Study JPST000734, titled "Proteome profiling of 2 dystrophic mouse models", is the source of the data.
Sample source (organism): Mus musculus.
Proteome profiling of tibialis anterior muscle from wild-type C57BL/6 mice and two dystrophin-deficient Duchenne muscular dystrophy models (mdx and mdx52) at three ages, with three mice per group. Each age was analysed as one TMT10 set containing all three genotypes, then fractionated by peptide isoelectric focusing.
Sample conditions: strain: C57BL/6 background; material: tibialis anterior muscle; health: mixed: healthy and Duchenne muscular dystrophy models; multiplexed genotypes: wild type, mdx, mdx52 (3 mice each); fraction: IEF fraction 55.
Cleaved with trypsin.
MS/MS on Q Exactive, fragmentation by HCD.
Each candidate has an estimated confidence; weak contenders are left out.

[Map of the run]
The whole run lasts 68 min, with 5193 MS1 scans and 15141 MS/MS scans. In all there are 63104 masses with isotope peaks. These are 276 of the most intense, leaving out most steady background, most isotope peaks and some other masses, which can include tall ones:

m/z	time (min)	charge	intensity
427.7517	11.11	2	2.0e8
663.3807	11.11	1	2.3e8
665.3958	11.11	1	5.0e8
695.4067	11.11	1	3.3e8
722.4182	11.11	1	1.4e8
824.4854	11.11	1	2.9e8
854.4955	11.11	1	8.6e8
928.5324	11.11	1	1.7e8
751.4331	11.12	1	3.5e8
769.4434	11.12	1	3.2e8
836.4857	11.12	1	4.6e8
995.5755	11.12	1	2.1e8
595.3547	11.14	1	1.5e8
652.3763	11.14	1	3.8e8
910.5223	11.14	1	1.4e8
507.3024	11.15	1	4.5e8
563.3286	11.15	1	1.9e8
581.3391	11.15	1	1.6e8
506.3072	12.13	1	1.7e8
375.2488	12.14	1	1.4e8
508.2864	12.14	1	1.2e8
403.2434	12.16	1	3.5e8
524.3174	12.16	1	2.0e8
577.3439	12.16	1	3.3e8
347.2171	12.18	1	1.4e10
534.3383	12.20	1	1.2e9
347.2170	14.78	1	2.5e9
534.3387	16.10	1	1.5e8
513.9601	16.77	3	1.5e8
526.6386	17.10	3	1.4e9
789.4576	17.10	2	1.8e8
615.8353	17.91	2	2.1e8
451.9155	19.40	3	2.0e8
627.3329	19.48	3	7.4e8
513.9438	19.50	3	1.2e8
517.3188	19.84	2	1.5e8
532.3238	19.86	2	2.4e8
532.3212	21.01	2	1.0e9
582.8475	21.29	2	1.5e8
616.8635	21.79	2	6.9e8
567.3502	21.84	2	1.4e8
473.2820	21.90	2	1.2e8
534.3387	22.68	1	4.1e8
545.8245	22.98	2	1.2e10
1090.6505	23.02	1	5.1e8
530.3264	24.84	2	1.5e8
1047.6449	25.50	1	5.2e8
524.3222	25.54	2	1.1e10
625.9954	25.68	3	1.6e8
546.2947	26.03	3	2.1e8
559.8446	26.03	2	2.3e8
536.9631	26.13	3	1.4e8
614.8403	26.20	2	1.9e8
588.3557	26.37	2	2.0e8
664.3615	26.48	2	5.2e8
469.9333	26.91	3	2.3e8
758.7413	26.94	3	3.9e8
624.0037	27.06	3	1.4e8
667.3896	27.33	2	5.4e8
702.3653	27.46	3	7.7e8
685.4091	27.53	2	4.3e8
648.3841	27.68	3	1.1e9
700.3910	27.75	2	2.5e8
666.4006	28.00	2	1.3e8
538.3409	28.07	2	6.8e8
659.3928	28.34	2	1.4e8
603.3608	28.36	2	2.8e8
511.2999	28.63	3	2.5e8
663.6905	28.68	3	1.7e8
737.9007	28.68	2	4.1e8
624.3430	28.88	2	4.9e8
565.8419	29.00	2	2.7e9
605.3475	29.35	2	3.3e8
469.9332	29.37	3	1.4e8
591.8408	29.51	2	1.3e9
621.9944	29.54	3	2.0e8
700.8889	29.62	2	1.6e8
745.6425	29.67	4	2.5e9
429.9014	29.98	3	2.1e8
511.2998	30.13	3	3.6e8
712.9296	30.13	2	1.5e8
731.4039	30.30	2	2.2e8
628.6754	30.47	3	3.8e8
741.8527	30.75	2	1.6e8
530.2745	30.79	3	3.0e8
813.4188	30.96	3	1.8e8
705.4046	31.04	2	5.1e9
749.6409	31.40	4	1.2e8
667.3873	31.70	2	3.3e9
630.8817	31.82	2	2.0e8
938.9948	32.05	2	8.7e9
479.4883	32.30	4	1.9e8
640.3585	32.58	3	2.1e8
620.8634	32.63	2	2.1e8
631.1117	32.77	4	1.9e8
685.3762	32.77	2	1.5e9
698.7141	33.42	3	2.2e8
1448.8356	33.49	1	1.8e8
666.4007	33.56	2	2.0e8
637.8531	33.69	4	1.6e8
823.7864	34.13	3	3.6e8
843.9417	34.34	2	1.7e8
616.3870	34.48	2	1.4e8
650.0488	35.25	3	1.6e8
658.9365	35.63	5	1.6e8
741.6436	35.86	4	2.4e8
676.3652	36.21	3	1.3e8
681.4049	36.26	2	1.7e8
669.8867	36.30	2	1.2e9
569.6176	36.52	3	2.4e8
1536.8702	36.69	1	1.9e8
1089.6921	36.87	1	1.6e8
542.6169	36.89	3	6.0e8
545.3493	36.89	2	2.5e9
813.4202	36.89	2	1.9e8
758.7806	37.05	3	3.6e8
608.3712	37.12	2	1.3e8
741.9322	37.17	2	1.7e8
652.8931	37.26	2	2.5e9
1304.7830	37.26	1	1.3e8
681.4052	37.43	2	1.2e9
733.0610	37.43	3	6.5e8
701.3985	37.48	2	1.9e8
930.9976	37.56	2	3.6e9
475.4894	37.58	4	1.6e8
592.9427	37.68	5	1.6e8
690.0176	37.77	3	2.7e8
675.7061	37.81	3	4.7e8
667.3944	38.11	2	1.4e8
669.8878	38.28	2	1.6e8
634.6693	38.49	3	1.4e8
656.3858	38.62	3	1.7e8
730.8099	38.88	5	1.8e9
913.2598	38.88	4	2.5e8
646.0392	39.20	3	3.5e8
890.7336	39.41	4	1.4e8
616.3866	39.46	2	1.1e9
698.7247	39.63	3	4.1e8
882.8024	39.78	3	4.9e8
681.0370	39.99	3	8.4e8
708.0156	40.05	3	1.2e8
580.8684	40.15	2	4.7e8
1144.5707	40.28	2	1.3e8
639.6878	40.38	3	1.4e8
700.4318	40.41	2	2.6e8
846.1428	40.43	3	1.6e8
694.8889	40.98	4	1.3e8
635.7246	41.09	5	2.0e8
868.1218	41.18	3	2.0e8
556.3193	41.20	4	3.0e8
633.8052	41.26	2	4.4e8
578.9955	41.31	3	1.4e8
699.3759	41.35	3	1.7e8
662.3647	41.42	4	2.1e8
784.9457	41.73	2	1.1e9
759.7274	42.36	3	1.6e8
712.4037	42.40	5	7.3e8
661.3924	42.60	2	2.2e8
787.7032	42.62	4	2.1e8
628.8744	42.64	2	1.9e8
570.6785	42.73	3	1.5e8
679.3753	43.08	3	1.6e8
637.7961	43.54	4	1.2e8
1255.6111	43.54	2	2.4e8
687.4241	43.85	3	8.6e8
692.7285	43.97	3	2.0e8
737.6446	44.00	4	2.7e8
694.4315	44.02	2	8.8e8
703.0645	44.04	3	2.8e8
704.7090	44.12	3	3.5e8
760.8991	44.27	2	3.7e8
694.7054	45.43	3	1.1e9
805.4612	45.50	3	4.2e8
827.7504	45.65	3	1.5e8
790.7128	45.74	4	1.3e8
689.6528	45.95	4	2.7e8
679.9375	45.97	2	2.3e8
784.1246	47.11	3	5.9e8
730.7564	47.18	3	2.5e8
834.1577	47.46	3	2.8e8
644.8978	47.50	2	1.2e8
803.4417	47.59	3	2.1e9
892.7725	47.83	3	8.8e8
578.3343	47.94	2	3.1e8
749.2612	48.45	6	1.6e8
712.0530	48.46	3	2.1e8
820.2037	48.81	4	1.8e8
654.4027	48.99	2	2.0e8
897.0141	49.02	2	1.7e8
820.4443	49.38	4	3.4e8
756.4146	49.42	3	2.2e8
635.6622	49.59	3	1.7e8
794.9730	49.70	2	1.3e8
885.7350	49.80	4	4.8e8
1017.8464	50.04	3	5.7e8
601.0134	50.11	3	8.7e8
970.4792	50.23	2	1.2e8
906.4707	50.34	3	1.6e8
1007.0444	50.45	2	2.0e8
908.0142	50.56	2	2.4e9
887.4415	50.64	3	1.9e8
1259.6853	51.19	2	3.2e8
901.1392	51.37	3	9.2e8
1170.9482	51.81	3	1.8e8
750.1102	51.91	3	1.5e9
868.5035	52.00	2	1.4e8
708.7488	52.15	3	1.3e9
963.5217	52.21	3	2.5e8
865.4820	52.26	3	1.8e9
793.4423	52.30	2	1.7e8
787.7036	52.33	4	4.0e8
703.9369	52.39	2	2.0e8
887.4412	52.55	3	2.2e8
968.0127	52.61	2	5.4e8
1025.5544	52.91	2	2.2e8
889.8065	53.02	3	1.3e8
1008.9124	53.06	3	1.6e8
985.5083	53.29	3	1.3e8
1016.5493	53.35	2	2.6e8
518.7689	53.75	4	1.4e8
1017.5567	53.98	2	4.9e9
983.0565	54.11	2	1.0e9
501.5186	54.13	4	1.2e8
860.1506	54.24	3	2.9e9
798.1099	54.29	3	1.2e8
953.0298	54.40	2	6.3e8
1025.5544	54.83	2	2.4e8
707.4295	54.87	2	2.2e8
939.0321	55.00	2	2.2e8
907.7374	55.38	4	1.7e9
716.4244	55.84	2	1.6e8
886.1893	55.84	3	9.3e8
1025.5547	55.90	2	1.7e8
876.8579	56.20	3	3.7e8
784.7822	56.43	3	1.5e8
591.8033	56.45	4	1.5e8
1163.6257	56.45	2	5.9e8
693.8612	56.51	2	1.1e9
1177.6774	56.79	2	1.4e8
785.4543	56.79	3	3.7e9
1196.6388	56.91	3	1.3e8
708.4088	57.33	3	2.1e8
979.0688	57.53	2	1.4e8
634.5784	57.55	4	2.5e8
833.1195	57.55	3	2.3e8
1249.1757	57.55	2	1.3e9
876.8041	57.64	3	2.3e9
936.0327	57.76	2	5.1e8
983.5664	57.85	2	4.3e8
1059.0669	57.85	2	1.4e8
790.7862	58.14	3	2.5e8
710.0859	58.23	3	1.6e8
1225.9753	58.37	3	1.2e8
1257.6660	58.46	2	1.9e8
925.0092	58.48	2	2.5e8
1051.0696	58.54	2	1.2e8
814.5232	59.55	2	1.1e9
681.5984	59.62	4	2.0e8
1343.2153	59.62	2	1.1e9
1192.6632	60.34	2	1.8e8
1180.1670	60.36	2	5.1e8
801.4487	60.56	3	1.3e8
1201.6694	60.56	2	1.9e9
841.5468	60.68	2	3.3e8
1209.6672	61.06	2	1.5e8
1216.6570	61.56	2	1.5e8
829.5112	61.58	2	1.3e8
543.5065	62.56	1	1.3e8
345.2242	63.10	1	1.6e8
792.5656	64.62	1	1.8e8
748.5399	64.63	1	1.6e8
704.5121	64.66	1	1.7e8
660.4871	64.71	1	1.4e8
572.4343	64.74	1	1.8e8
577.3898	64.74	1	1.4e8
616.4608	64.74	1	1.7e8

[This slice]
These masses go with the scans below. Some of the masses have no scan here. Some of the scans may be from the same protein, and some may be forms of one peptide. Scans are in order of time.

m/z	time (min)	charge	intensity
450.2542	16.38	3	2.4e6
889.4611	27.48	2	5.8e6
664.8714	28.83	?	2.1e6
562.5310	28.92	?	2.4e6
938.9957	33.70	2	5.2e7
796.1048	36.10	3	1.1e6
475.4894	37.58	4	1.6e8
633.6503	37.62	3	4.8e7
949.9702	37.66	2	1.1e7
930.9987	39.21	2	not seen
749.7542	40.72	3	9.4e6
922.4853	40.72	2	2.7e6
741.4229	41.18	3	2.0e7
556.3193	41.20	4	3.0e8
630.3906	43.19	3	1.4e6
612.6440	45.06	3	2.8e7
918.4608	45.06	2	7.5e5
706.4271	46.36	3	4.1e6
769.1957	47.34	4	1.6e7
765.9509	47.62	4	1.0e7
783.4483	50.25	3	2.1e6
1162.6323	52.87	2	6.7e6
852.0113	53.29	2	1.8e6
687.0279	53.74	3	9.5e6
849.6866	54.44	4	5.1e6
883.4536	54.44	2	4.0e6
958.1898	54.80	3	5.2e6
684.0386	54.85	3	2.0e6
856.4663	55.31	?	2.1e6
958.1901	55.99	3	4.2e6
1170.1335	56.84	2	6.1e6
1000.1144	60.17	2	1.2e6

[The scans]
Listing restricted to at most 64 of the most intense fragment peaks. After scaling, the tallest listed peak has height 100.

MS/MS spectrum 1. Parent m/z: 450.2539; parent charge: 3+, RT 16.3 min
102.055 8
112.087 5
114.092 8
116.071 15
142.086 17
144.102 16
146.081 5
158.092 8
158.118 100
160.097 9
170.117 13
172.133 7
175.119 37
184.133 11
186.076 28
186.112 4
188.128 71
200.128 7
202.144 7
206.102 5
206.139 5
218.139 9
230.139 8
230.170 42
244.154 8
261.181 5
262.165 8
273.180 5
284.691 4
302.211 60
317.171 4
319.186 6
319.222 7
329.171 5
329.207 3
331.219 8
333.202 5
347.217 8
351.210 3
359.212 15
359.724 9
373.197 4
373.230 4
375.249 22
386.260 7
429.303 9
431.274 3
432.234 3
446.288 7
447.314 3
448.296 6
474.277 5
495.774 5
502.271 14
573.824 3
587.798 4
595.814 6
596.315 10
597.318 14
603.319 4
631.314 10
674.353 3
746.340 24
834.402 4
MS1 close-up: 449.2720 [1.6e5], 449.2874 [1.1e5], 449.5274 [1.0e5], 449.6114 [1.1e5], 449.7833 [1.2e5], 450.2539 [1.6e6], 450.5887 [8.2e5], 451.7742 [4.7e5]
Matched peaks: 175.119 y1 +R, 302.211 y3(2+) +AK(tmt), 359.724 y4(2+) +D, 495.774 y6(2+) +E(me)E, 359.212 b1 +(tmt)-E, 502.271 b2 +E(me), 631.314 b3 +E, 746.340 b4 +D, 158.092 y1-17, 351.210 y4-17(2+), 331.219 a1, 474.277 a2, 603.319 a3, 102.055 Imm-E, 112.087 Imm-R-17, 230.170 intact tag
Top candidate: (tmt)-EE(me)EDAK(tmt)R [probable]
Source protein: Troponin T, fast skeletal muscle (Tnnt3, Q9QZ47)

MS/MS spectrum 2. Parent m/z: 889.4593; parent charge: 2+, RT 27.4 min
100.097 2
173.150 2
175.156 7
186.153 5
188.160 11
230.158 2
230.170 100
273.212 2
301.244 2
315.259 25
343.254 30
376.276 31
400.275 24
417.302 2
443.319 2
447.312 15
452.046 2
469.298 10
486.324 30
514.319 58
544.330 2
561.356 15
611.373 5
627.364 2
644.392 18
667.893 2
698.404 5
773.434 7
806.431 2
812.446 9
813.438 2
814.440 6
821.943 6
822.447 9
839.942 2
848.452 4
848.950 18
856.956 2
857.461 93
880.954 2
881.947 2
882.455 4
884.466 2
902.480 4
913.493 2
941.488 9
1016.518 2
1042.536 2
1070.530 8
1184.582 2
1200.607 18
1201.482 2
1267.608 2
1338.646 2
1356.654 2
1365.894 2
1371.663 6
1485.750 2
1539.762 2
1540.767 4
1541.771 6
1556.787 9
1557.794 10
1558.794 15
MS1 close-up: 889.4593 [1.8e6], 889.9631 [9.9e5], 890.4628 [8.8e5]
Matched peaks: 376.276 y1 +K(tmt), 447.312 y2 +A, 561.356 y3 +N, 343.254 b1 +(tmt)-L, 400.275 b2 +G, 514.319 b3 +N, 611.373 b4 +P, 698.404 b5 +S, 812.446 b6 +N, 941.488 b7 +E, 1070.530 b8 +E, 544.330 y3-17, 644.392 y4-64, 773.434 y5-64, 902.480 y6-64, 1016.518 y7-64, 1200.607 y9-64, 1371.663 y11-64, 1267.608 b10-64, 1338.646 b11-64, 315.259 a1, 486.324 a3, 913.493 a7, 1042.536 a8, 857.461 prec-64(2+), 880.954 prec-17(2+), 230.170 intact tag
Top candidate: (tmt)-LGNPSNEEM(ox)NAK(tmt) [confident]
Source protein: Myosin light chain 1/3, skeletal muscle isoform (Myl1, P05977)

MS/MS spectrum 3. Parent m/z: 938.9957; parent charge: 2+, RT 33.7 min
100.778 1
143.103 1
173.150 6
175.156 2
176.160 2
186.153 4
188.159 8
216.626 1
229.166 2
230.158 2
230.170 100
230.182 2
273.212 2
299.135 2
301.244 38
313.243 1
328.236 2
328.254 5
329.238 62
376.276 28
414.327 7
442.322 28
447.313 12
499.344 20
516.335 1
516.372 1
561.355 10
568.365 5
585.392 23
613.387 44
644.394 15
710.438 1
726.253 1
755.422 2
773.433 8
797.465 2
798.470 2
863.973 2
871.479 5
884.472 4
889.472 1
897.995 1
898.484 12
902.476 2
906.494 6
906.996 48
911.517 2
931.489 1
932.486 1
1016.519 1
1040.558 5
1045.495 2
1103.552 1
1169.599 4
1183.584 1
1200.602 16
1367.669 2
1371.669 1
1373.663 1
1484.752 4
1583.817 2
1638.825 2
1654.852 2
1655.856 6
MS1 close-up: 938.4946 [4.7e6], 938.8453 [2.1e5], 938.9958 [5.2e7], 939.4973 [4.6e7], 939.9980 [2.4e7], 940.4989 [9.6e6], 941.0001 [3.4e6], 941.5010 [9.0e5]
Against scan 2, the neutral mass is about 99.07 Da heavier. Recurring here: that scan's y1, y2 and y3. Shifted by that mass: scan 2's b1 to 442.322 (b2 here), b2 to 499.344 (b3 here), b3 to 613.387 (b4 here), b4 to 710.438 (b5 here), b5 to 797.465 (b6 here).
Matched peaks: 376.276 y1 +K(tmt), 447.313 y2 +A, 561.355 y3 +N, 329.238 b1 +(tmt)-V, 442.322 b2 +L, 499.344 b3 +G, 613.387 b4 +N, 710.438 b5 +P, 797.465 b6 +S, 911.517 b7 +N, 1040.558 b8 +E, 1169.599 b9 +E, 644.394 y4-64, 773.433 y5-64, 902.476 y6-64, 1016.519 y7-64, 1103.552 y8-64, 1200.602 y9-64, 1371.669 y11-64, 1484.752 y12-64, 301.244 a1, 414.327 a2, 585.392 a4, 906.996 prec-64(2+), 299.135 int NPS, 230.170 intact tag
Top candidate: (tmt)-VLGNPSNEEM(ox)NAK(tmt) [confident]
Source protein: Myosin light chain 1/3, skeletal muscle isoform (Myl1, P05977)

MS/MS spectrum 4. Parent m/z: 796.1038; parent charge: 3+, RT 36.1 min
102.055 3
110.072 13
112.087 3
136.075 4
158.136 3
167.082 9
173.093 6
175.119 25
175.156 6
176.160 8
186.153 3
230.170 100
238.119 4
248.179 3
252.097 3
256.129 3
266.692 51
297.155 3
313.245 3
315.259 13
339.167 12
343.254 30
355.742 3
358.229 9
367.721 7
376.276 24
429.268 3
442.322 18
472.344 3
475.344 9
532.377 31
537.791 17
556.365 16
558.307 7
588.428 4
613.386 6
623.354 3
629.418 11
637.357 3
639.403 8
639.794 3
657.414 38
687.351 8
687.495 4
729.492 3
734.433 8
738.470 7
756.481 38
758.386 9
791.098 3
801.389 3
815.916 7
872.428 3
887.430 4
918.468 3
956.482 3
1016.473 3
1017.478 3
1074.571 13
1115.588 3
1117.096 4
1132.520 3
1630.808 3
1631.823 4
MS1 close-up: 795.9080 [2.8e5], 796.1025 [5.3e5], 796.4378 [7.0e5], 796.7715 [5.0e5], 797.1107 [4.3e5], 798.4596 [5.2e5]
Matched peaks: 175.119 y1 +R, 532.377 y2 +K(tmt), 266.692 y2(2+), 734.433 y4 +SD, 367.721 y4(2+), 1074.571 y8, 537.791 y8(2+), 1630.808 y14, 815.916 y14(2+), 343.254 b1 +(tmt)-L, 442.322 b2 +V, 556.365 b3 +N, 657.414 b4 +T, 756.481 b5 +V, 758.386 y13-18(2+), 639.403 b4-18, 738.470 b5-18, 315.259 a1, 629.418 a4, 173.093 int AT, 238.119 int PSA-18, 256.129 int PSA, 102.055 Imm-E, 112.087 Imm-R-17, 230.170 intact tag, 1631.823 y14+i
Top candidate: (tmt)-LVNTVPSATAEPAGDSDK(tmt)R [confident]
Source protein: a variant or close relative of Probable cysteine--tRNA ligase, mitochondrial (Cars2, Q8BYM8)

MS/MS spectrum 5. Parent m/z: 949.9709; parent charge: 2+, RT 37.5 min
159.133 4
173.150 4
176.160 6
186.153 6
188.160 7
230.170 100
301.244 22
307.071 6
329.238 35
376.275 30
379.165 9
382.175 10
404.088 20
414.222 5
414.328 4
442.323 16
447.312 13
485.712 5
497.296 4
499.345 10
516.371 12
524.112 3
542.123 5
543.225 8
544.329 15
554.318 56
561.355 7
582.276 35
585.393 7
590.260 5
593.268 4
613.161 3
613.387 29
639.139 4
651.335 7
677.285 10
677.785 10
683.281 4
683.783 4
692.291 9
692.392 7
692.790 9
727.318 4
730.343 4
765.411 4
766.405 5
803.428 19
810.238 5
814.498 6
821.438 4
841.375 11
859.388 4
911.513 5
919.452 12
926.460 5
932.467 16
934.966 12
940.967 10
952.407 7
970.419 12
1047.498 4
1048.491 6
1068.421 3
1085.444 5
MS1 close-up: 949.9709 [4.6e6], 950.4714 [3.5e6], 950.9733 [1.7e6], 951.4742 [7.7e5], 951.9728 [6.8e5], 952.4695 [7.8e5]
Compared with scan 3, this peptide measures about 21.95 Da heavier. The peaks in common include that scan's b1, b2, b3, b4, b7, y1, y2 and y3.
Matched peaks: 376.275 y1 +K(tmt), 447.312 y2 +A, 561.355 y3 +N, 692.392 y4 +M, 821.438 y5 +E, 329.238 b1 +(tmt)-V, 442.323 b2 +L, 499.345 b3 +G, 613.387 b4 +N, 911.513 b7 +PSN, 544.329 y3-17, 803.428 y5-18, 970.419 y6-18, 485.712 y6-18(2+), 1085.444 y7-17, 543.225 y7-17(2+), 692.291 y10-17(2+), 301.244 a1, 414.328 a2, 585.393 a4, 940.967 prec-18(2+), 542.123 int NE(ca)EM, 230.170 intact tag, 692.790 y10-17(2+)+i
Top candidate: (tmt)-VLGNPSNEEMNAK(tmt) plus a calcium ion in place of two protons (+37.947 Da), site not determined [probable]
Source protein: Myosin light chain 1/3, skeletal muscle isoform (Myl1, P05977)

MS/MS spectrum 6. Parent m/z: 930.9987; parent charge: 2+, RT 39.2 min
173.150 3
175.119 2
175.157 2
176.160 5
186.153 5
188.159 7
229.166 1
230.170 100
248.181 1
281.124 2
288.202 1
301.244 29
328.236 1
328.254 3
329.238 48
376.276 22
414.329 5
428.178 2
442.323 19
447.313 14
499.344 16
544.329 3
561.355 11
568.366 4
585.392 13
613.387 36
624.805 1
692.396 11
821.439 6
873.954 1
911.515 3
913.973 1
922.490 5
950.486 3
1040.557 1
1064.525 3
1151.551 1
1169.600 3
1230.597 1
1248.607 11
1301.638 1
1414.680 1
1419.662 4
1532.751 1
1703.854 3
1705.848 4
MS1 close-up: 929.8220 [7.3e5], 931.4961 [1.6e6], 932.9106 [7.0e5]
Against scan 3, the neutral mass is about 15.99 Da lighter. Recurring here: that scan's b3, b4, b7, b8, b9, y1, y2 and y3.
Matched peaks: 376.276 y1 +K(tmt), 447.313 y2 +A, 561.355 y3 +N, 692.396 y4 +M, 821.439 y5 +E, 950.486 y6 +E, 1064.525 y7 +N, 1151.551 y8 +S, 1248.607 y9 +P, 624.805 y9(2+), 1419.662 y11 +GN, 1532.751 y12 +L, 329.238 b1 +(tmt)-V, 442.323 b2 +L, 499.344 b3 +G, 613.387 b4 +N, 911.515 b7 +PSN, 1040.557 b8 +E, 1169.600 b9 +E, 1414.680 b11 +MN, 544.329 y3-17, 1230.597 y9-18, 301.244 a1, 414.329 a2, 585.392 a4, 922.490 prec-17(2+), 428.178 int PSNE, 230.170 intact tag
Top candidate: (tmt)-VLGNPSNEEMNAK(tmt) [confident]
Source protein: Myosin light chain 1/3, skeletal muscle isoform (Myl1, P05977)

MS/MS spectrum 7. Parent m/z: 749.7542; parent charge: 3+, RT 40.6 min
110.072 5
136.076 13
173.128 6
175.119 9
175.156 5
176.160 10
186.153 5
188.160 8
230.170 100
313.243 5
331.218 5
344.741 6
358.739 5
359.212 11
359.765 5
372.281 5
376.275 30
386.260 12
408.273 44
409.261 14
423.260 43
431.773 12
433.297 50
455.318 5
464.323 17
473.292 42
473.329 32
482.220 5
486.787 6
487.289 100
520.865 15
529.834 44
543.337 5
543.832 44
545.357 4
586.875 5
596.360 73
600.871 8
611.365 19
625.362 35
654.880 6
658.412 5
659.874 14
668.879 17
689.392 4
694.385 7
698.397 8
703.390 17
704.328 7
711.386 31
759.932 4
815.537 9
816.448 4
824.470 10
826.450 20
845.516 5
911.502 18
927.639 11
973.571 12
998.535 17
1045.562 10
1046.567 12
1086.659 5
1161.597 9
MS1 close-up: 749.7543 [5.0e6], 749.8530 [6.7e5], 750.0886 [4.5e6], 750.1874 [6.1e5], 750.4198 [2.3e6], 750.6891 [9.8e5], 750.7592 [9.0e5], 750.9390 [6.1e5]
Matched peaks: 376.275 y1 +K(tmt), 433.297 y2 +G, 596.360 y3 +Y, 711.386 y4 +D, 824.470 y5 +L, 911.502 y6 +S, 998.535 y7 +S, 1161.597 y8 +Y, 359.212 b1 +(tmt)-E, 358.739 b2(2+) +K(tmt), 845.516 b3 +E, 423.260 b3(2+), 973.571 b4 +Q, 487.289 b4(2+), 1086.659 b5 +I, 543.832 b5(2+), 625.362 b6(2+) +Y, 668.879 b7(2+) +S, 826.450 b10(2+) +SLD, 659.874 b7-18(2+), 703.390 b8-18(2+), 759.932 b9-18(2+), 331.218 a1, 136.076 Imm-Y, 230.170 intact tag
Top candidate: (tmt)-EK(tmt)EQIYSSLDYGK(tmt) [confident]
Source protein: Spectrin beta chain, erythrocytic (Sptb, P15508)

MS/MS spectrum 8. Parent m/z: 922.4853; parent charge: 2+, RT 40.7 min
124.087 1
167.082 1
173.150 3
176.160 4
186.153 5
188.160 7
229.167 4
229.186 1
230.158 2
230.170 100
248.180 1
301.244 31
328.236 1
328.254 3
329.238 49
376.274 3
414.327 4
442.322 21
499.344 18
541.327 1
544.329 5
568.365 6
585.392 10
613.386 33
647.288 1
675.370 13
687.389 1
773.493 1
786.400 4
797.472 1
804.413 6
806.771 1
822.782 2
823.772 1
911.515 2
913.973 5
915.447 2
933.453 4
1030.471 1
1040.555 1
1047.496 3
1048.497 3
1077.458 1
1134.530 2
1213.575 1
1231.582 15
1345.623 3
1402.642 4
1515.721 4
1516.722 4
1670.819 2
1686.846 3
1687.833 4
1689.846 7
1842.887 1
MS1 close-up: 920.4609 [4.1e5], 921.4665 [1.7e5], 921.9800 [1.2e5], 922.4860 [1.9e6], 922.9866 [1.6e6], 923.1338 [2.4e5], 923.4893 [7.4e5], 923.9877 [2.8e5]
Against scan 6, this peptide measures about 17.03 Da lighter. Recurring here: that scan's b1, b2, b3, b4, b7, b8 and y1. Shifted by that mass: that scan's y3 to 544.329, y4 to 675.370, y5 to 804.413, y6 to 933.453, y7 to 1047.496.
Matched peaks: 376.274 y1 +K(tmt), 544.329 y3 +N(-nh3)A, 675.370 y4 +M, 804.413 y5 +E, 933.453 y6 +E, 1047.496 y7 +N, 1134.530 y8 +S, 1231.582 y9 +P, 1345.623 y10 +N, 1402.642 y11 +G, 1515.721 y12 +L, 329.238 b1 +(tmt)-V, 442.322 b2 +L, 499.344 b3 +G, 613.386 b4 +N, 797.472 b6 +PS, 911.515 b7 +N, 1040.555 b8 +E, 786.400 y5-18, 915.447 y6-18, 1030.471 y7-17, 1213.575 y9-18, 301.244 a1, 414.327 a2, 585.392 a4, 913.973 prec-17(2+), 230.170 intact tag, 1048.497 y7+i, 1516.722 y12+i
Top candidate: (tmt)-VLGNPSNEEMN(-nh3)AK(tmt) [likely]
Source protein: Myosin light chain 1/3, skeletal muscle isoform (Myl1, P05977), if the peptide is right

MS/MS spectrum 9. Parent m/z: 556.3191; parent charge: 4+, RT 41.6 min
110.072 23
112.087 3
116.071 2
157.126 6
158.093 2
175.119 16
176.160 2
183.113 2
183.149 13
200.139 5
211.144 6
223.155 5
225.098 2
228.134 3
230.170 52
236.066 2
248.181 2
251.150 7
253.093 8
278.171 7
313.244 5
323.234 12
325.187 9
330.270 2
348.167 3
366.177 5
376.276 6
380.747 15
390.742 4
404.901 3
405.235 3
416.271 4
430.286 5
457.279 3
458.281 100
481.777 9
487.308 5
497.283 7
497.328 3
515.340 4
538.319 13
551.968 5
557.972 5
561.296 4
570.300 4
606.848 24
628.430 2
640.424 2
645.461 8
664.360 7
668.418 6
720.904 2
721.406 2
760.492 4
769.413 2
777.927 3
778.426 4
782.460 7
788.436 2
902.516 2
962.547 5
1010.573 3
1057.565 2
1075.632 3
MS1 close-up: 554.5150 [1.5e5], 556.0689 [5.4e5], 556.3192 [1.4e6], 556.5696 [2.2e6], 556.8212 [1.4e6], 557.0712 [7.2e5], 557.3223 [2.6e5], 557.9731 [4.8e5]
Matched peaks: 175.119 y1 +R, 645.461 y3 +K(tmt)L, 323.234 y3(2+), 760.492 y4 +D, 380.747 y4(2+), 962.547 y6 +SD, 481.777 y6(2+), 1075.632 y7 +L, 538.319 y7(2+), 606.848 y8(2+) +H, 404.901 y8(3+), 664.360 y9(2+) +D, 720.904 y10(2+) +I, 777.927 y11(2+) +N, 458.281 b1 +(tmt)-K(succ), 278.171 b2(2+) +P, 668.418 b3 +L, 782.460 b4 +N, 1010.573 b6 +ID, 158.093 y1-17, 628.430 y3-17, 769.413 y11-17(2+), 430.286 a1, 640.424 a3, 183.149 int PL-28, 200.139 int LN-28, 211.144 int PL, 223.155 int HL-28, 225.098 int DH-28, 228.134 int LN, 251.150 int HL, 253.093 int DH, 325.187 int PLN, 366.177 int IDH, 110.072 Imm-H, 112.087 Imm-R-17, 230.170 intact tag, 405.235 y8(3+)+i, 721.406 y10(2+)+i, 778.426 y11(2+)+i
Top candidate: (tmt)-K(succ)PLNIDHLSDDK(tmt)LR [probable]
Source protein: Troponin T, fast skeletal muscle (Tnnt3, Q9QZ47)

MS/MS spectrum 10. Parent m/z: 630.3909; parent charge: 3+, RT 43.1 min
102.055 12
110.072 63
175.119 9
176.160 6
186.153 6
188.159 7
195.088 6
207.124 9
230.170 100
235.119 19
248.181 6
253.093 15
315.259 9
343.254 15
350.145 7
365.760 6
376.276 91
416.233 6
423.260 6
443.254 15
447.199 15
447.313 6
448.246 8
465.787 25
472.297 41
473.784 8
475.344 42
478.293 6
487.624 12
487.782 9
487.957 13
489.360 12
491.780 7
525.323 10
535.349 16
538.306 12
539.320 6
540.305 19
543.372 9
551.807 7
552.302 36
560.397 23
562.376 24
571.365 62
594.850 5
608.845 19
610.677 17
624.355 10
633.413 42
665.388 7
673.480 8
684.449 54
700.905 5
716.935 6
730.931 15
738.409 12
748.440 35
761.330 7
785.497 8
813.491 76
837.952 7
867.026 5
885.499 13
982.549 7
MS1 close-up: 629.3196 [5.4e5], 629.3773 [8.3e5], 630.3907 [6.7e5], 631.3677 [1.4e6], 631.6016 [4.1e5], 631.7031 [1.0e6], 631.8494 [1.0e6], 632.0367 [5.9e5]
Matched peaks: 376.276 y1 +K(tmt), 489.360 y2 +L, 560.397 y3 +A, 673.480 y4 +I, 423.260 b3(2+) +(tmt)-K(tmt)EE, 487.782 b4(2+) +E, 552.302 b5(2+) +E, 608.845 b6(2+) +L, 665.388 b7(2+) +I, 700.905 b8(2+) +A, 543.372 y3-17, 748.440 b9-18(2+), 102.055 Imm-E, 230.170 intact tag
Top candidate: (tmt)-K(tmt)EEEELIALK(tmt) [confident]
Source protein: Troponin T, fast skeletal muscle (Tnnt3, Q9QZ47) (or a close relative)
Probable second peptide in the scan: (tmt)-LEVLEPPHDASVK(tmt), 3+, precursor 631.37. Ions: 472.297 b2, 475.344 y2, 562.376 y3, 571.365 b3, 633.413 y4, 684.449 b4, 813.491 b5, 885.499 y6, 982.549 y7

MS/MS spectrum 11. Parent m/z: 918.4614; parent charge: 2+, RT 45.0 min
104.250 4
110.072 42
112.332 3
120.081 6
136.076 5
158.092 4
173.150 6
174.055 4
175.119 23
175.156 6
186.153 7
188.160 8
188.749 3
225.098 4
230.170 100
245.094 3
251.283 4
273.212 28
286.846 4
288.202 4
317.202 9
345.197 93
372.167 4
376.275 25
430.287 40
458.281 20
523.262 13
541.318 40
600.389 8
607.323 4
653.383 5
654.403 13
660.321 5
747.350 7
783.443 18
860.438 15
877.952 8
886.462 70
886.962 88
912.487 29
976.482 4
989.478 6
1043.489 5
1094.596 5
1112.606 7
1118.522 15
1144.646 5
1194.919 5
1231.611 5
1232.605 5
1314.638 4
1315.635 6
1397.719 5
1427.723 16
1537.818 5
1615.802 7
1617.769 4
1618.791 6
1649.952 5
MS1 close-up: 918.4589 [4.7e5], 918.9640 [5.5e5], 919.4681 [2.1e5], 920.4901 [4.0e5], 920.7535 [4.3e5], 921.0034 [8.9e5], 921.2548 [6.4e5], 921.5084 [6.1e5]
Matched peaks: 175.119 y1 +R, 523.262 y4 +FSN, 660.321 y5 +H, 747.350 y6 +S, 860.438 y7 +L, 989.478 y8 +E, 1118.522 y9 +E, 1231.611 y10 +I, 345.197 b1 +(tmt)-D, 458.281 b2 +I, 976.482 b6, 158.092 y1-17, 1314.638 y11-64, 1427.723 y12-64, 541.318 b3-64, 654.403 b4-64, 783.443 b5-64, 912.487 b6-64, 1112.606 b8-64, 317.202 a1, 430.287 a2, 886.462 prec-64(2+), 372.167 int SHF, 110.072 Imm-H, 120.081 Imm-F, 230.170 intact tag, 886.962 prec-64(2+)+i, 1232.605 y10+i, 1315.635 y11-64+i
Top candidate: (tmt)-DIM(ox)IEELSHFSNR [confident]
Source protein: Myozenin-2 (Myoz2, Q9JJW5)

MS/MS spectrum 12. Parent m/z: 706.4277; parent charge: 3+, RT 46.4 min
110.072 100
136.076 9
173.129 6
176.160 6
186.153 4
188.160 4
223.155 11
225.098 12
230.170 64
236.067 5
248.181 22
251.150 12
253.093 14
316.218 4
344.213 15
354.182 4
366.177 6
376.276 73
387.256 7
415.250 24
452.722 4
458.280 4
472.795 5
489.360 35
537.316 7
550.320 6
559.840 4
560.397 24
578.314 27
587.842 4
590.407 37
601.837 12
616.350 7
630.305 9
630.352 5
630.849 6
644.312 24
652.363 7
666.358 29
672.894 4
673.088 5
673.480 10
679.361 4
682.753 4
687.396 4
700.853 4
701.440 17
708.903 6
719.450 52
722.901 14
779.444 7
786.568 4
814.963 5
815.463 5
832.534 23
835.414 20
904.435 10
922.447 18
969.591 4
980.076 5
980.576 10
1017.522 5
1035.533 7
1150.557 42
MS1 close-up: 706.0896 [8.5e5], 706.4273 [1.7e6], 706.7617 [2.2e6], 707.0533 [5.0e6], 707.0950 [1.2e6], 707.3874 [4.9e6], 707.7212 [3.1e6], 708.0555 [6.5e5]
Against scan 10, the neutral mass is about 228.11 Da heavier. Recurring here: that scan's y1, y2, y3 and y4. Moved by the same mass, divided by the ion's charge: that scan's b3(2+) to 537.316 (b4(2+) here), b4(2+) to 601.837 (b5(2+) here), b5(2+) to 666.358 (b6(2+) here), b6(2+) to 722.901 (b7(2+) here), b7(2+) to 779.444 (b8(2+) here).
Matched peaks: 376.276 y1 +K(tmt), 489.360 y2 +L, 560.397 y3 +A, 673.480 y4 +I, 786.568 y5 +L, 458.280 b1 +(tmt)-K(succ), 472.795 b3(2+) +K(tmt)E, 537.316 b4(2+) +E, 601.837 b5(2+) +E, 666.358 b6(2+) +E, 722.901 b7(2+) +L, 779.444 b8(2+) +I, 814.963 b9(2+) +A, 616.350 int K(tmt)EE, 230.170 intact tag, 815.463 b9(2+)+i
Top candidate: (tmt)-K(succ)K(tmt)EEEELIALK(tmt) [probable]
Source protein: Troponin T, fast skeletal muscle (Tnnt3, Q9QZ47) (or a close relative)

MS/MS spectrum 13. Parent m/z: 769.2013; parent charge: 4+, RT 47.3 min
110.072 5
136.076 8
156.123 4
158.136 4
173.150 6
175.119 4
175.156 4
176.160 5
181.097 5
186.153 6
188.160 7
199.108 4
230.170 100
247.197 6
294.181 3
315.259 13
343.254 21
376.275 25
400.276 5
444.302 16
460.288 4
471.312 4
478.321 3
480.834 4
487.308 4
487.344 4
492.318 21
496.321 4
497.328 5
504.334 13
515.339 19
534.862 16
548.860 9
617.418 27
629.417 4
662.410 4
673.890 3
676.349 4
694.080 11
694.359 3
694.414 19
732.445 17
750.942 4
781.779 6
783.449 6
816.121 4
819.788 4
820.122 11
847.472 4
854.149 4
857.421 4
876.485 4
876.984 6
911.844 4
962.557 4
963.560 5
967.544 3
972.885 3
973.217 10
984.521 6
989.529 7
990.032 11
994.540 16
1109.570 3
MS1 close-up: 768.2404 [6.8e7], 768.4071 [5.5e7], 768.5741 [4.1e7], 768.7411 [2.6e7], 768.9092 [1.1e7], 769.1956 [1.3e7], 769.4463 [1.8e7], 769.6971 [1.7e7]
Matched peaks: 376.275 y1 +K(tmt), 504.334 y2 +Q, 617.418 y3 +I, 732.445 y4 +D, 847.472 y5 +D, 994.540 y6 +F, 1109.570 y7 +D, 783.449 y9(2+) +K(tmt)V, 876.485 y11(2+) +GE, 343.254 b1 +(tmt)-L, 444.302 b2 +T, 515.339 b3 +A, 487.308 y2-17, 497.328 b3-18, 315.259 a1, 487.344 a3, 230.170 intact tag, 876.984 y11(2+)+i
Top candidate: (tmt)-LTAPK(tmt)IPE(me)GEK(tmt)VDFDDIQK(tmt) [possible] / (tmt)-LTAPK(tmt)IPEGE(me)K(tmt)VDFDDIQK(tmt) [unlikely]
Same sequence; the site is what is uncertain.
Source protein: Troponin T, fast skeletal muscle (Tnnt3, Q9QZ47), if the peptide is right

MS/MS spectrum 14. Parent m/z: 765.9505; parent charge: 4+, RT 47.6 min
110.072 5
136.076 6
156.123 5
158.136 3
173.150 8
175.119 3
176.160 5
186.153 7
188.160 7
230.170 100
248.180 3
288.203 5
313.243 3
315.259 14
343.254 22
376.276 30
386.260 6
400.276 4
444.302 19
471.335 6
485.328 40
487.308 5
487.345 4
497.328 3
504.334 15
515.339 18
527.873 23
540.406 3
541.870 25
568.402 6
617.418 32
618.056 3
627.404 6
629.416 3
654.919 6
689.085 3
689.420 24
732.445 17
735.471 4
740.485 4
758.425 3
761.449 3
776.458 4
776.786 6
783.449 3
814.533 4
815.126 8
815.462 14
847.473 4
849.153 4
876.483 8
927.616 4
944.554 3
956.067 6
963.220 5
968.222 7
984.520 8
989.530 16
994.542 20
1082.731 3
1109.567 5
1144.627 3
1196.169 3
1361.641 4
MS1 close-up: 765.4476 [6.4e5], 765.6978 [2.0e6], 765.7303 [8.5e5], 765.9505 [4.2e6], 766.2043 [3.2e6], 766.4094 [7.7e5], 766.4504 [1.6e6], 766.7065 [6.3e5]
Matched peaks: 376.276 y1 +K(tmt), 504.334 y2 +Q, 617.418 y3 +I, 732.445 y4 +D, 847.473 y5 +D, 994.542 y6 +F, 1109.567 y7 +D, 783.449 y9(2+) +K(tmt)V, 876.483 y11(2+) +GE, 989.530 y13(2+) +PE, 849.153 y16(3+) +PK(tmt)I, 343.254 b1 +(tmt)-L, 444.302 b2 +T, 515.339 b3 +A, 485.328 b5(2+) +PK(tmt), 1082.731 b6 +I, 541.870 b6(2+), 654.919 b8(2+) +PE, 618.056 b11(3+) +GEK(tmt), 689.420 b13(3+) +VD, 776.786 b15(3+) +FD, 815.126 b16(3+) +D, 487.308 y2-17, 497.328 b3-18, 315.259 a1, 487.345 a3, 761.449 prec-17(4+), 568.402 int PK(tmt)I, 627.404 int TAPK(tmt), 230.170 intact tag, 815.462 b16(3+)+i
Top candidate: (tmt)-LTAPK(tmt)IPEGEK(tmt)VDFDDIQK(tmt) via the M+1 peak [confident]
Source protein: Troponin T, fast skeletal muscle (Tnnt3, Q9QZ47)

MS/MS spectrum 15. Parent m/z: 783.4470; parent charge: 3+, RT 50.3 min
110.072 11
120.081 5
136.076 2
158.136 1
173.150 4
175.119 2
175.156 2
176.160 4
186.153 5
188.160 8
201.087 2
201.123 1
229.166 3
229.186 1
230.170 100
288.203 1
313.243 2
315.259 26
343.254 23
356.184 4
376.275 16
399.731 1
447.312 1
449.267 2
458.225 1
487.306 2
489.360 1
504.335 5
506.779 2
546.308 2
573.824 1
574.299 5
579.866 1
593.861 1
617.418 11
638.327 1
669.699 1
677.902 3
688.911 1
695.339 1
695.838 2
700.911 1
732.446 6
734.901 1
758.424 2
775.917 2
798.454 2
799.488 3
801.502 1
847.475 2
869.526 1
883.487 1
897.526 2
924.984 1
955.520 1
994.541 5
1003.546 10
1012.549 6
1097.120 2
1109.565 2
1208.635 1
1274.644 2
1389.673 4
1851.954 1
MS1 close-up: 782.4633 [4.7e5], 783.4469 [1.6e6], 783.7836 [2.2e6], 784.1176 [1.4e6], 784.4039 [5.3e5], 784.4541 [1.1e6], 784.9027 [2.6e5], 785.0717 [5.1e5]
Matched peaks: 376.275 y1 +K(tmt), 504.335 y2 +Q, 617.418 y3 +I, 732.446 y4 +D, 847.475 y5 +D, 994.541 y6 +F, 1109.565 y7 +D, 1208.635 y8 +V, 883.487 y11(2+) +GE(me)K(tmt), 1003.546 y13(2+) +PE(me), 343.254 b1 +(tmt)-I, 677.902 b8(2+), 487.306 y2-17, 315.259 a1, 798.454 int PE(me)GE(me)K(tmt), 897.526 int PE(me)GE(me)K(tmt)V, 120.081 Imm-F, 230.170 intact tag
Top candidate: (tmt)-IPE(me)GE(me)K(tmt)VDFDDIQK(tmt) [probable]
Source protein: Troponin T, fast skeletal muscle (Tnnt3, Q9QZ47)

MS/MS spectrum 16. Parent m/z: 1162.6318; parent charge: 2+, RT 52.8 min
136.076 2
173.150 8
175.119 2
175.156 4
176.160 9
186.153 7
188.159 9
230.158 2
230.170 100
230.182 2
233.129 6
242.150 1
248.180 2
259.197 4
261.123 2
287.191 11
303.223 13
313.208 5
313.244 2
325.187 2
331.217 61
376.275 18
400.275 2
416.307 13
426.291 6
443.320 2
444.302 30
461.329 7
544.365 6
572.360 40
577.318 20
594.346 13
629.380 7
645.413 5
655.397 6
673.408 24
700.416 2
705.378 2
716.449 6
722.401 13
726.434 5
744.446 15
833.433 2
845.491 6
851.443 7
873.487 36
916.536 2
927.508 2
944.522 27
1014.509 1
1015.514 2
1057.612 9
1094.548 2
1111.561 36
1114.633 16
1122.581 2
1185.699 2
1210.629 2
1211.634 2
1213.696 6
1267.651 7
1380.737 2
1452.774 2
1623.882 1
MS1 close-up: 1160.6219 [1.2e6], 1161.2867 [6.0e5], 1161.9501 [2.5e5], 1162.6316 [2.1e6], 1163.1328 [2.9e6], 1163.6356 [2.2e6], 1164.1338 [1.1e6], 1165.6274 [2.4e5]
Matched peaks: 376.275 y1 +K(tmt), 594.346 y2 +W(diox), 722.401 y3 +Q, 851.443 y4 +E, 1014.509 y5 +Y, 1111.561 y6 +P, 1210.629 y7 +V, 1267.651 y8 +G, 1380.737 y9 +L, 331.217 b1 +(tmt)-T, 444.302 b2 +I, 572.360 b3 +Q, 673.408 b4 +T, 744.446 b5 +A, 873.487 b6 +E, 944.522 b7 +A, 1057.612 b8 +L, 1114.633 b9 +G, 1213.696 b10 +V, 577.318 y2-17, 705.378 y3-17, 833.433 y4-18, 426.291 b2-18, 655.397 b4-18, 726.434 b5-18, 303.223 a1, 416.307 a2, 544.365 a3, 645.413 a4, 716.449 a5, 845.491 a6, 1185.699 a10, 233.129 int PY-28, 242.150 int IQ, 261.123 int PY, 136.076 Imm-Y, 230.170 intact tag, 1015.514 y5+i, 1211.634 y7+i
Top candidate: (tmt)-TIQTAEALGVPYEQW(diox)K(tmt) [probable]
Source protein: 6-phosphofructo-2-kinase/fructose-2,6-bisphosphatase 1 (Pfkfb1, P70266)

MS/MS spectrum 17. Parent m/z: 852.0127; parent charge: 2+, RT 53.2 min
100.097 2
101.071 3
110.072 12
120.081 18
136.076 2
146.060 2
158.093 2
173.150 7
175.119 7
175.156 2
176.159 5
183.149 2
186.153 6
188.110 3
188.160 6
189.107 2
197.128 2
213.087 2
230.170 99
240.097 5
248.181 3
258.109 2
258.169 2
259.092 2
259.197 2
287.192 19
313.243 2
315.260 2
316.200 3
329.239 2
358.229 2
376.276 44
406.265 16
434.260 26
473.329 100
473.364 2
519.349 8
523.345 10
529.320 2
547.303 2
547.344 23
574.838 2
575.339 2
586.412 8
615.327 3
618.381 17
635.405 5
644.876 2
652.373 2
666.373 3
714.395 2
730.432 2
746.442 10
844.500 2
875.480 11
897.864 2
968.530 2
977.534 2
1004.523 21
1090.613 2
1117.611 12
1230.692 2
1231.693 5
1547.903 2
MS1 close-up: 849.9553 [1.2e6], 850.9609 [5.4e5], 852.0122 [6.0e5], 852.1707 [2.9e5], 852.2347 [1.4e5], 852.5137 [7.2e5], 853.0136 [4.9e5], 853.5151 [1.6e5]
Matched peaks: 376.276 y1 +K(tmt), 473.329 y2 +P, 586.412 y3 +L, 287.192 b1 +(tmt)-G, 434.260 b2 +F, 547.344 b3 +L, 618.381 b4 +A, 746.442 b5 +Q, 875.480 b6 +E, 1004.523 b7 +E, 1117.611 b8 +L, 1230.692 b9 +L, 259.197 a1, 406.265 a2, 519.349 a3, 240.097 int QE-18, 258.109 int QE, 259.092 int EE, 101.071 Imm-Q, 120.081 Imm-F, 230.170 intact tag
Top candidate: (tmt)-GFLAQEELLPK(tmt) [confident]
Source protein: Merlin (Nf2, P46662)

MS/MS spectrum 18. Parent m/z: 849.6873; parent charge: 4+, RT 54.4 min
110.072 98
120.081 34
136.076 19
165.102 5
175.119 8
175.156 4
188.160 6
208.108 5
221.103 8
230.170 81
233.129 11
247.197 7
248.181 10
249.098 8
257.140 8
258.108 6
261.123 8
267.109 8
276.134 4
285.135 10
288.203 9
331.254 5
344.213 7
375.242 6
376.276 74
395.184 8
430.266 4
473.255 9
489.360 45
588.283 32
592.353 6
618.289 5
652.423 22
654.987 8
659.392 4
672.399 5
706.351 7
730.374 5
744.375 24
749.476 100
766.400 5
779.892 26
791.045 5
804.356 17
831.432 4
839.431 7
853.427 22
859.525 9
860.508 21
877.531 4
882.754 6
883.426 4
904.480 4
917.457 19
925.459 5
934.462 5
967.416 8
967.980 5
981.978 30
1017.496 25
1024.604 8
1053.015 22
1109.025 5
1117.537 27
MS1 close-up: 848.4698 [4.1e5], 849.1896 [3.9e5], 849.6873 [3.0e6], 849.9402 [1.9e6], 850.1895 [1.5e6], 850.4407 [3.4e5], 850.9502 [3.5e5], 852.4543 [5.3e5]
Matched peaks: 376.276 y1 +K(tmt), 489.360 y2 +I, 652.423 y3 +Y, 749.476 y4 +P, 375.242 y4(2+), 877.531 y5 +Q, 1024.604 y6 +F, 344.213 b1 +(tmt)-N, 473.255 b2 +E, 588.283 b3 +D, 804.356 b5 +SE, 967.416 b6 +Y, 744.375 b8(2+) +YK(tmt), 779.892 b9(2+) +A, 853.427 b10(2+) +F, 917.457 b11(2+) +Q, 981.978 b12(2+) +E, 1017.496 b13(2+) +A, 1053.015 b14(2+) +A, 1117.537 b15(2+) +E, 791.045 b16(3+) +H, 882.754 b18(3+) +FQ, 860.508 y5-17, 1109.025 b15-17(2+), 233.129 int PY-28, 249.098 int EH-18, 257.140 int HF-28, 258.108 int QE, 261.123 int PY, 267.109 int EH, 276.134 int FQ, 285.135 int HF, 110.072 Imm-H, 120.081 Imm-F, 136.076 Imm-Y, 230.170 intact tag
Top candidate: (tmt)-NEDSEYYK(tmt)AFQEAAEHFQPYIK(tmt) via the M+1 peak [confident]
Source protein: Calsequestrin-2 (Casq2, O09161)

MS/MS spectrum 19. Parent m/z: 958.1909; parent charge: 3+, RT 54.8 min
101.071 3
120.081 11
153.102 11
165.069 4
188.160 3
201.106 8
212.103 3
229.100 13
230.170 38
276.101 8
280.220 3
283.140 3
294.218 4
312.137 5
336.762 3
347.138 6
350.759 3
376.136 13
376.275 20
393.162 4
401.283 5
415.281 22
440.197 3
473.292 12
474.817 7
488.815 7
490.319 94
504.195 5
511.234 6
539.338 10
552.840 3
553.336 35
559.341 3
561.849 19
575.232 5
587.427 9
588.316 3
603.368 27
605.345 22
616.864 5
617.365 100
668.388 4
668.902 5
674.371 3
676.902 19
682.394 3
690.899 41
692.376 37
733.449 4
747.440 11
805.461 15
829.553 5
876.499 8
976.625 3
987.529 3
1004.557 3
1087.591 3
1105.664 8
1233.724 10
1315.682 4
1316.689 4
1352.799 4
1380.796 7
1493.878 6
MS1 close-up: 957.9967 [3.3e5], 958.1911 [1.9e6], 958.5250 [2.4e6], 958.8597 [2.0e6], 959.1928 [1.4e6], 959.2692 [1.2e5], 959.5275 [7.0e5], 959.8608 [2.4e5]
Matched peaks: 376.275 y1 +K(tmt), 490.319 y2 +N, 605.345 y3 +N(deam), 692.376 y4 +S, 805.461 y5 +I, 876.499 y6 +A, 1004.557 y7 +Q, 587.427 b1 +(tmt)-K(tmt), 294.218 b1(2+), 350.759 b2(2+) +I, 829.553 b3 +E, 415.281 b3(2+), 976.625 b4 +F, 488.815 b4(2+), 1105.664 b5 +E, 553.336 b5(2+), 1233.724 b6 +Q, 617.365 b6(2+), 1380.796 b7 +F, 690.899 b7(2+), 1493.878 b8 +L, 747.440 b8(2+), 473.292 y2-17, 588.316 y3-17, 674.371 y4-18, 987.529 y7-17, 1315.682 y10-64, 1352.799 a7, 376.136 int PM(ox)M, 504.195 int PM(ox)MQ, 575.232 int PM(ox)MQA, 101.071 Imm-Q, 120.081 Imm-F, 230.170 intact tag, 1316.689 y10-64+i
Top candidate: (tmt)-K(tmt)IEFEQFLPM(ox)MQAISN(deam)NK(tmt) [possible] / (tmt)-K(tmt)IEFEQFLPMM(ox)QAISN(deam)NK(tmt) [possible]
Same sequence; the site is what is uncertain.
Source protein: Myosin light chain 1/3, skeletal muscle isoform (Myl1, P05977)

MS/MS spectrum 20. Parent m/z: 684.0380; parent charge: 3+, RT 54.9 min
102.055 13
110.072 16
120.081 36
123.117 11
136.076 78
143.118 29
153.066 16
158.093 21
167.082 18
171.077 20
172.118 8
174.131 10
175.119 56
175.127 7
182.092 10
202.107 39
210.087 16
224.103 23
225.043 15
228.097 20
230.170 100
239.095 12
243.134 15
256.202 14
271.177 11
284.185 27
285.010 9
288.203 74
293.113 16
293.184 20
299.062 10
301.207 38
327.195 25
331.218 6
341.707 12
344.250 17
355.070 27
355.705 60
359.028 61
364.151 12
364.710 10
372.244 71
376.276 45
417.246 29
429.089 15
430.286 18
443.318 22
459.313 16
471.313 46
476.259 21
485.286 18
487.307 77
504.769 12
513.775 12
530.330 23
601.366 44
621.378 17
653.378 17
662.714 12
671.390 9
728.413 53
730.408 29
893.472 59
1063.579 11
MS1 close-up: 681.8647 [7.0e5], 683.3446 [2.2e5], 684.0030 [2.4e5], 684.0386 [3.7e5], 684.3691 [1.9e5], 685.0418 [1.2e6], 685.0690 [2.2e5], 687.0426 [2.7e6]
Matched peaks: 175.119 y1 +R, 288.203 y2 +L, 417.246 y3 +E, 530.330 y4 +L, 601.366 y5 +A, 730.408 y6 +E, 893.472 y7 +Y, 1063.579 y9 +GI, 301.207 b1 +(tmt)-A, 372.244 b2 +A, 471.313 b3 +V, 671.390 b5 +P(ox)S, 728.413 b6 +G, 158.093 y1-17, 271.177 y2-17, 653.378 b5-18, 344.250 a2, 443.318 a3, 243.134 int LE, 293.113 int YE, 364.151 int YEA, 102.055 Imm-E, 136.076 Imm-Y, 230.170 intact tag
Top candidate: (tmt)-AAVP(ox)SGASTGIYEALELR [likely]
Source protein: Beta-enolase (Eno3, P21550) (or a close relative), if the peptide is right

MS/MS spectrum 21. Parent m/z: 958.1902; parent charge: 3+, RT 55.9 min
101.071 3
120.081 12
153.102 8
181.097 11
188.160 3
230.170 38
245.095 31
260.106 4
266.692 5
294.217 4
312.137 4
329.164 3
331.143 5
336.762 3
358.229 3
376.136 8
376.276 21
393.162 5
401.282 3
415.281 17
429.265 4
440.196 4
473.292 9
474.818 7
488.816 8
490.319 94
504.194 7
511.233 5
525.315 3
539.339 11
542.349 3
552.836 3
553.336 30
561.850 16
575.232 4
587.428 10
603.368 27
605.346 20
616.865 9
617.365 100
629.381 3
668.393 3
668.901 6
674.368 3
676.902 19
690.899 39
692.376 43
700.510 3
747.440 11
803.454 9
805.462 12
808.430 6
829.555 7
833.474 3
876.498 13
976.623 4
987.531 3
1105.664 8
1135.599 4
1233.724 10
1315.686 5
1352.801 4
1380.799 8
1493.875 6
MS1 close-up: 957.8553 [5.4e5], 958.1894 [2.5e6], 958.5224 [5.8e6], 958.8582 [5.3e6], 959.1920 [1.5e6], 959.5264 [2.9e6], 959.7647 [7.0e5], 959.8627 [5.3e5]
Matched peaks: 376.276 y1 +K(tmt), 490.319 y2 +N, 605.346 y3 +N(deam), 692.376 y4 +S, 805.462 y5 +I, 876.498 y6 +A, 1135.599 y8 +MQ, 587.428 b1 +(tmt)-K(tmt), 294.217 b1(2+), 700.510 b2 +I, 829.555 b3 +E, 415.281 b3(2+), 976.623 b4 +F, 488.816 b4(2+), 1105.664 b5 +E, 553.336 b5(2+), 1233.724 b6 +Q, 617.365 b6(2+), 1380.799 b7 +F, 690.899 b7(2+), 1493.875 b8 +L, 747.440 b8(2+), 473.292 y2-17, 674.368 y4-18, 987.531 y7-17, 1315.686 y10-64, 1352.801 a7, 245.095 int PM(ox), 260.106 int MQ, 331.143 int MQA, 376.136 int PM(ox)M, 504.194 int PM(ox)MQ, 575.232 int PM(ox)MQA, 101.071 Imm-Q, 120.081 Imm-F, 230.170 intact tag
Top candidate: (tmt)-K(tmt)IEFEQFLPM(ox)MQAISN(deam)NK(tmt) [probable] / (tmt)-K(tmt)IEFEQFLP(ox)MMQAISN(deam)NK(tmt) [unlikely]
Same sequence; the site is what is uncertain.
Source protein: Myosin light chain 1/3, skeletal muscle isoform (Myl1, P05977)

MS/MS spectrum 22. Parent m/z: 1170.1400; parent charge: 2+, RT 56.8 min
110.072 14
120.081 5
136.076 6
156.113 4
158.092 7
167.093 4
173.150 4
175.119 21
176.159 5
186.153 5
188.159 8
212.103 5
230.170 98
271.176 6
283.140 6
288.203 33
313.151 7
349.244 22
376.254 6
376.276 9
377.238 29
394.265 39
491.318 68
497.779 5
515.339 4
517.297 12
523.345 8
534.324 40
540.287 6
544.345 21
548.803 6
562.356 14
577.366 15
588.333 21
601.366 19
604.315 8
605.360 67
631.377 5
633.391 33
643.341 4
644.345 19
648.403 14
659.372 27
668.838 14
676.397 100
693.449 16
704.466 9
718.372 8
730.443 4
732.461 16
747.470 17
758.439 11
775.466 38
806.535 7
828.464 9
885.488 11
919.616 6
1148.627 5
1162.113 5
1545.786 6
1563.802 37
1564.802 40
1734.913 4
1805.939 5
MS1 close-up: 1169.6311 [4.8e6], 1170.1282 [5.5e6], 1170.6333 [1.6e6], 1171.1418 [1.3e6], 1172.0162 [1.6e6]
Matched peaks: 175.119 y1 +R, 288.203 y2 +L, 601.366 y5 +ALE, 1563.802 y15, 377.238 b1 +(tmt)-F, 158.092 y1-17, 271.176 y2-17, 1545.786 y15-18, 349.244 a1, 120.081 Imm-F, 136.076 Imm-Y, 230.170 intact tag, 1564.802 y15+i
Top candidate: (tmt)-FRAAVPSGASTGIYEALELR via the M+2 peak [probable]
Source protein: Beta-enolase (Eno3, P21550) (or a close relative)

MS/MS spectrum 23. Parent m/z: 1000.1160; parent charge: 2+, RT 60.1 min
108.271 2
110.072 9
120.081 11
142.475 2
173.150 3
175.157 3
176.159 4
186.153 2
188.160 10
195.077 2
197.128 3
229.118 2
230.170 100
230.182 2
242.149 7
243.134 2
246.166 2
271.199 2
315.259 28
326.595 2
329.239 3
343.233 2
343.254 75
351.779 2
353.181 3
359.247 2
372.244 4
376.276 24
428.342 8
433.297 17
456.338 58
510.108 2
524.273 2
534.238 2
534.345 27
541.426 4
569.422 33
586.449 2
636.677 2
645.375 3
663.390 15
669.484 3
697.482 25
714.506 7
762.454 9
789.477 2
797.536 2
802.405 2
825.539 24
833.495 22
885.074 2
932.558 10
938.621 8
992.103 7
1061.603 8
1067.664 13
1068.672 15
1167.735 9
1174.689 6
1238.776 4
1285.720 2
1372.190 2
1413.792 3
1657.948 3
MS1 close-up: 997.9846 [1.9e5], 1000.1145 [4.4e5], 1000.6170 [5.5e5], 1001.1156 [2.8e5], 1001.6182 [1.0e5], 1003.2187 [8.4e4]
Matched peaks: 376.276 y1 +K(tmt), 433.297 y2 +G, 534.345 y3 +T, 663.390 y4 +E, 762.454 y5 +V, 833.495 y6 +A, 932.558 y7 +V, 1061.603 y8 +E, 1174.689 y9 +L, 343.254 b1 +(tmt)-L, 456.338 b2 +L, 569.422 b3 +L, 697.482 b4 +Q, 825.539 b5 +Q, 938.621 b6 +L, 1067.664 b7 +E, 359.247 y1-17, 645.375 y4-18, 1285.720 y10-17, 315.259 a1, 428.342 a2, 541.426 a3, 669.484 a4, 229.118 int EV, 242.149 int LQ, 243.134 int LE, 230.170 intact tag, 1068.672 b7+i
Top candidate: (tmt)-LLLQQLEVAVETGK(tmt) [confident]
Source protein: N-alpha-acetyltransferase 25, NatB auxiliary subunit (Naa25, Q8BWZ3)

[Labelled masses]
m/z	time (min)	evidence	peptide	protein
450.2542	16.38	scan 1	(tmt)-EE(me)EDAK(tmt)R	Tnnt3
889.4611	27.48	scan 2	(tmt)-LGNPSNEEM(ox)NAK(tmt)	Myl1
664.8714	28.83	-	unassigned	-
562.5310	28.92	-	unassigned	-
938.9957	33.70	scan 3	(tmt)-VLGNPSNEEM(ox)NAK(tmt)	Myl1
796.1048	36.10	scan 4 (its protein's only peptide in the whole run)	(tmt)-LVNTVPSATAEPAGDSDK(tmt)R	a variant or close relative of Cars2 (rests on one peptide)
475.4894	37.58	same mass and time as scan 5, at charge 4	(tmt)-VLGNPSNEEMNAK(tmt) and a calcium ion in place of two protons (+37.947 Da), position not fixed by the fragments	Myl1
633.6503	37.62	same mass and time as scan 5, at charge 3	(tmt)-VLGNPSNEEMNAK(tmt) with a calcium ion in place of two protons (+37.947 Da) (unlocalised)	Myl1
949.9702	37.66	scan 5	(tmt)-VLGNPSNEEMNAK(tmt) with a calcium ion in place of two protons (+37.947 Da) (unlocalised)	Myl1
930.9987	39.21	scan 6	(tmt)-VLGNPSNEEMNAK(tmt)	Myl1
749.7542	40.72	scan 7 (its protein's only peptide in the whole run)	(tmt)-EK(tmt)EQIYSSLDYGK(tmt)	Sptb (rests on one peptide)
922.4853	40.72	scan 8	(tmt)-VLGNPSNEEMN(-nh3)AK(tmt) (uncertain)	Myl1, if the peptide is right
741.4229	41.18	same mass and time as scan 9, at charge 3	(tmt)-K(succ)PLNIDHLSDDK(tmt)LR	Tnnt3
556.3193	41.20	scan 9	(tmt)-K(succ)PLNIDHLSDDK(tmt)LR	Tnnt3
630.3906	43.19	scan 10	(tmt)-K(tmt)EEEELIALK(tmt)	Tnnt3 (or a close relative)
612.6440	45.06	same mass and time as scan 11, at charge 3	(tmt)-DIM(ox)IEELSHFSNR	Myoz2
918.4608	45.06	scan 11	(tmt)-DIM(ox)IEELSHFSNR	Myoz2
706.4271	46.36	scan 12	(tmt)-K(succ)K(tmt)EEEELIALK(tmt)	Tnnt3 (or a close relative)
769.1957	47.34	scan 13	(tmt)-LTAPK(tmt)IPE(me)GEK(tmt)VDFDDIQK(tmt) (uncertain)	Tnnt3, if the peptide is right
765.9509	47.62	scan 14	(tmt)-LTAPK(tmt)IPEGEK(tmt)VDFDDIQK(tmt) via the M+1 peak	Tnnt3
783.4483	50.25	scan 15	(tmt)-IPE(me)GE(me)K(tmt)VDFDDIQK(tmt)	Tnnt3
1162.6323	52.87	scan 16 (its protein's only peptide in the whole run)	(tmt)-TIQTAEALGVPYEQW(diox)K(tmt)	Pfkfb1 (rests on one peptide)
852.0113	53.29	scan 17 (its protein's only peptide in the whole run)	(tmt)-GFLAQEELLPK(tmt)	Nf2 (rests on one peptide)
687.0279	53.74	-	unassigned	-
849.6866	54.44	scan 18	(tmt)-NEDSEYYK(tmt)AFQEAAEHFQPYIK(tmt) via the M+1 peak	Casq2
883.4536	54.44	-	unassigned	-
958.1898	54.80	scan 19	(tmt)-K(tmt)IEFEQFLPM(ox)MQAISN(deam)NK(tmt) (site uncertain)	Myl1
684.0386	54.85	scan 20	(tmt)-AAVP(ox)SGASTGIYEALELR (uncertain)	Eno3 (or a close relative), if the peptide is right
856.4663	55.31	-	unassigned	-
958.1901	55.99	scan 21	(tmt)-K(tmt)IEFEQFLPM(ox)MQAISN(deam)NK(tmt) (site uncertain)	Myl1
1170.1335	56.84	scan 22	(tmt)-FRAAVPSGASTGIYEALELR via the M+2 peak	Eno3 (or a close relative)
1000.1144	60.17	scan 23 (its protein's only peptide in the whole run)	(tmt)-LLLQQLEVAVETGK(tmt)	Naa25 (rests on one peptide)

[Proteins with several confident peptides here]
- Scans 1, 9, 10, 12, 14 and 15: 6 peptides of Troponin T, fast skeletal muscle (Tnnt3, Q9QZ47). These scans cover residues 57-75, 97-107, 143-149 and 198-211 of its 272 residues. 2 of the peptides could also come from a close relative. Scan 13 may belong here too.
- Scans 2, 3, 5, 6, 19 and 21: 3 peptides of Myosin light chain 1/3, skeletal muscle isoform (Myl1, P05977). These scans cover residues 88-118 of its 188 residues. Scan 8 may belong here too.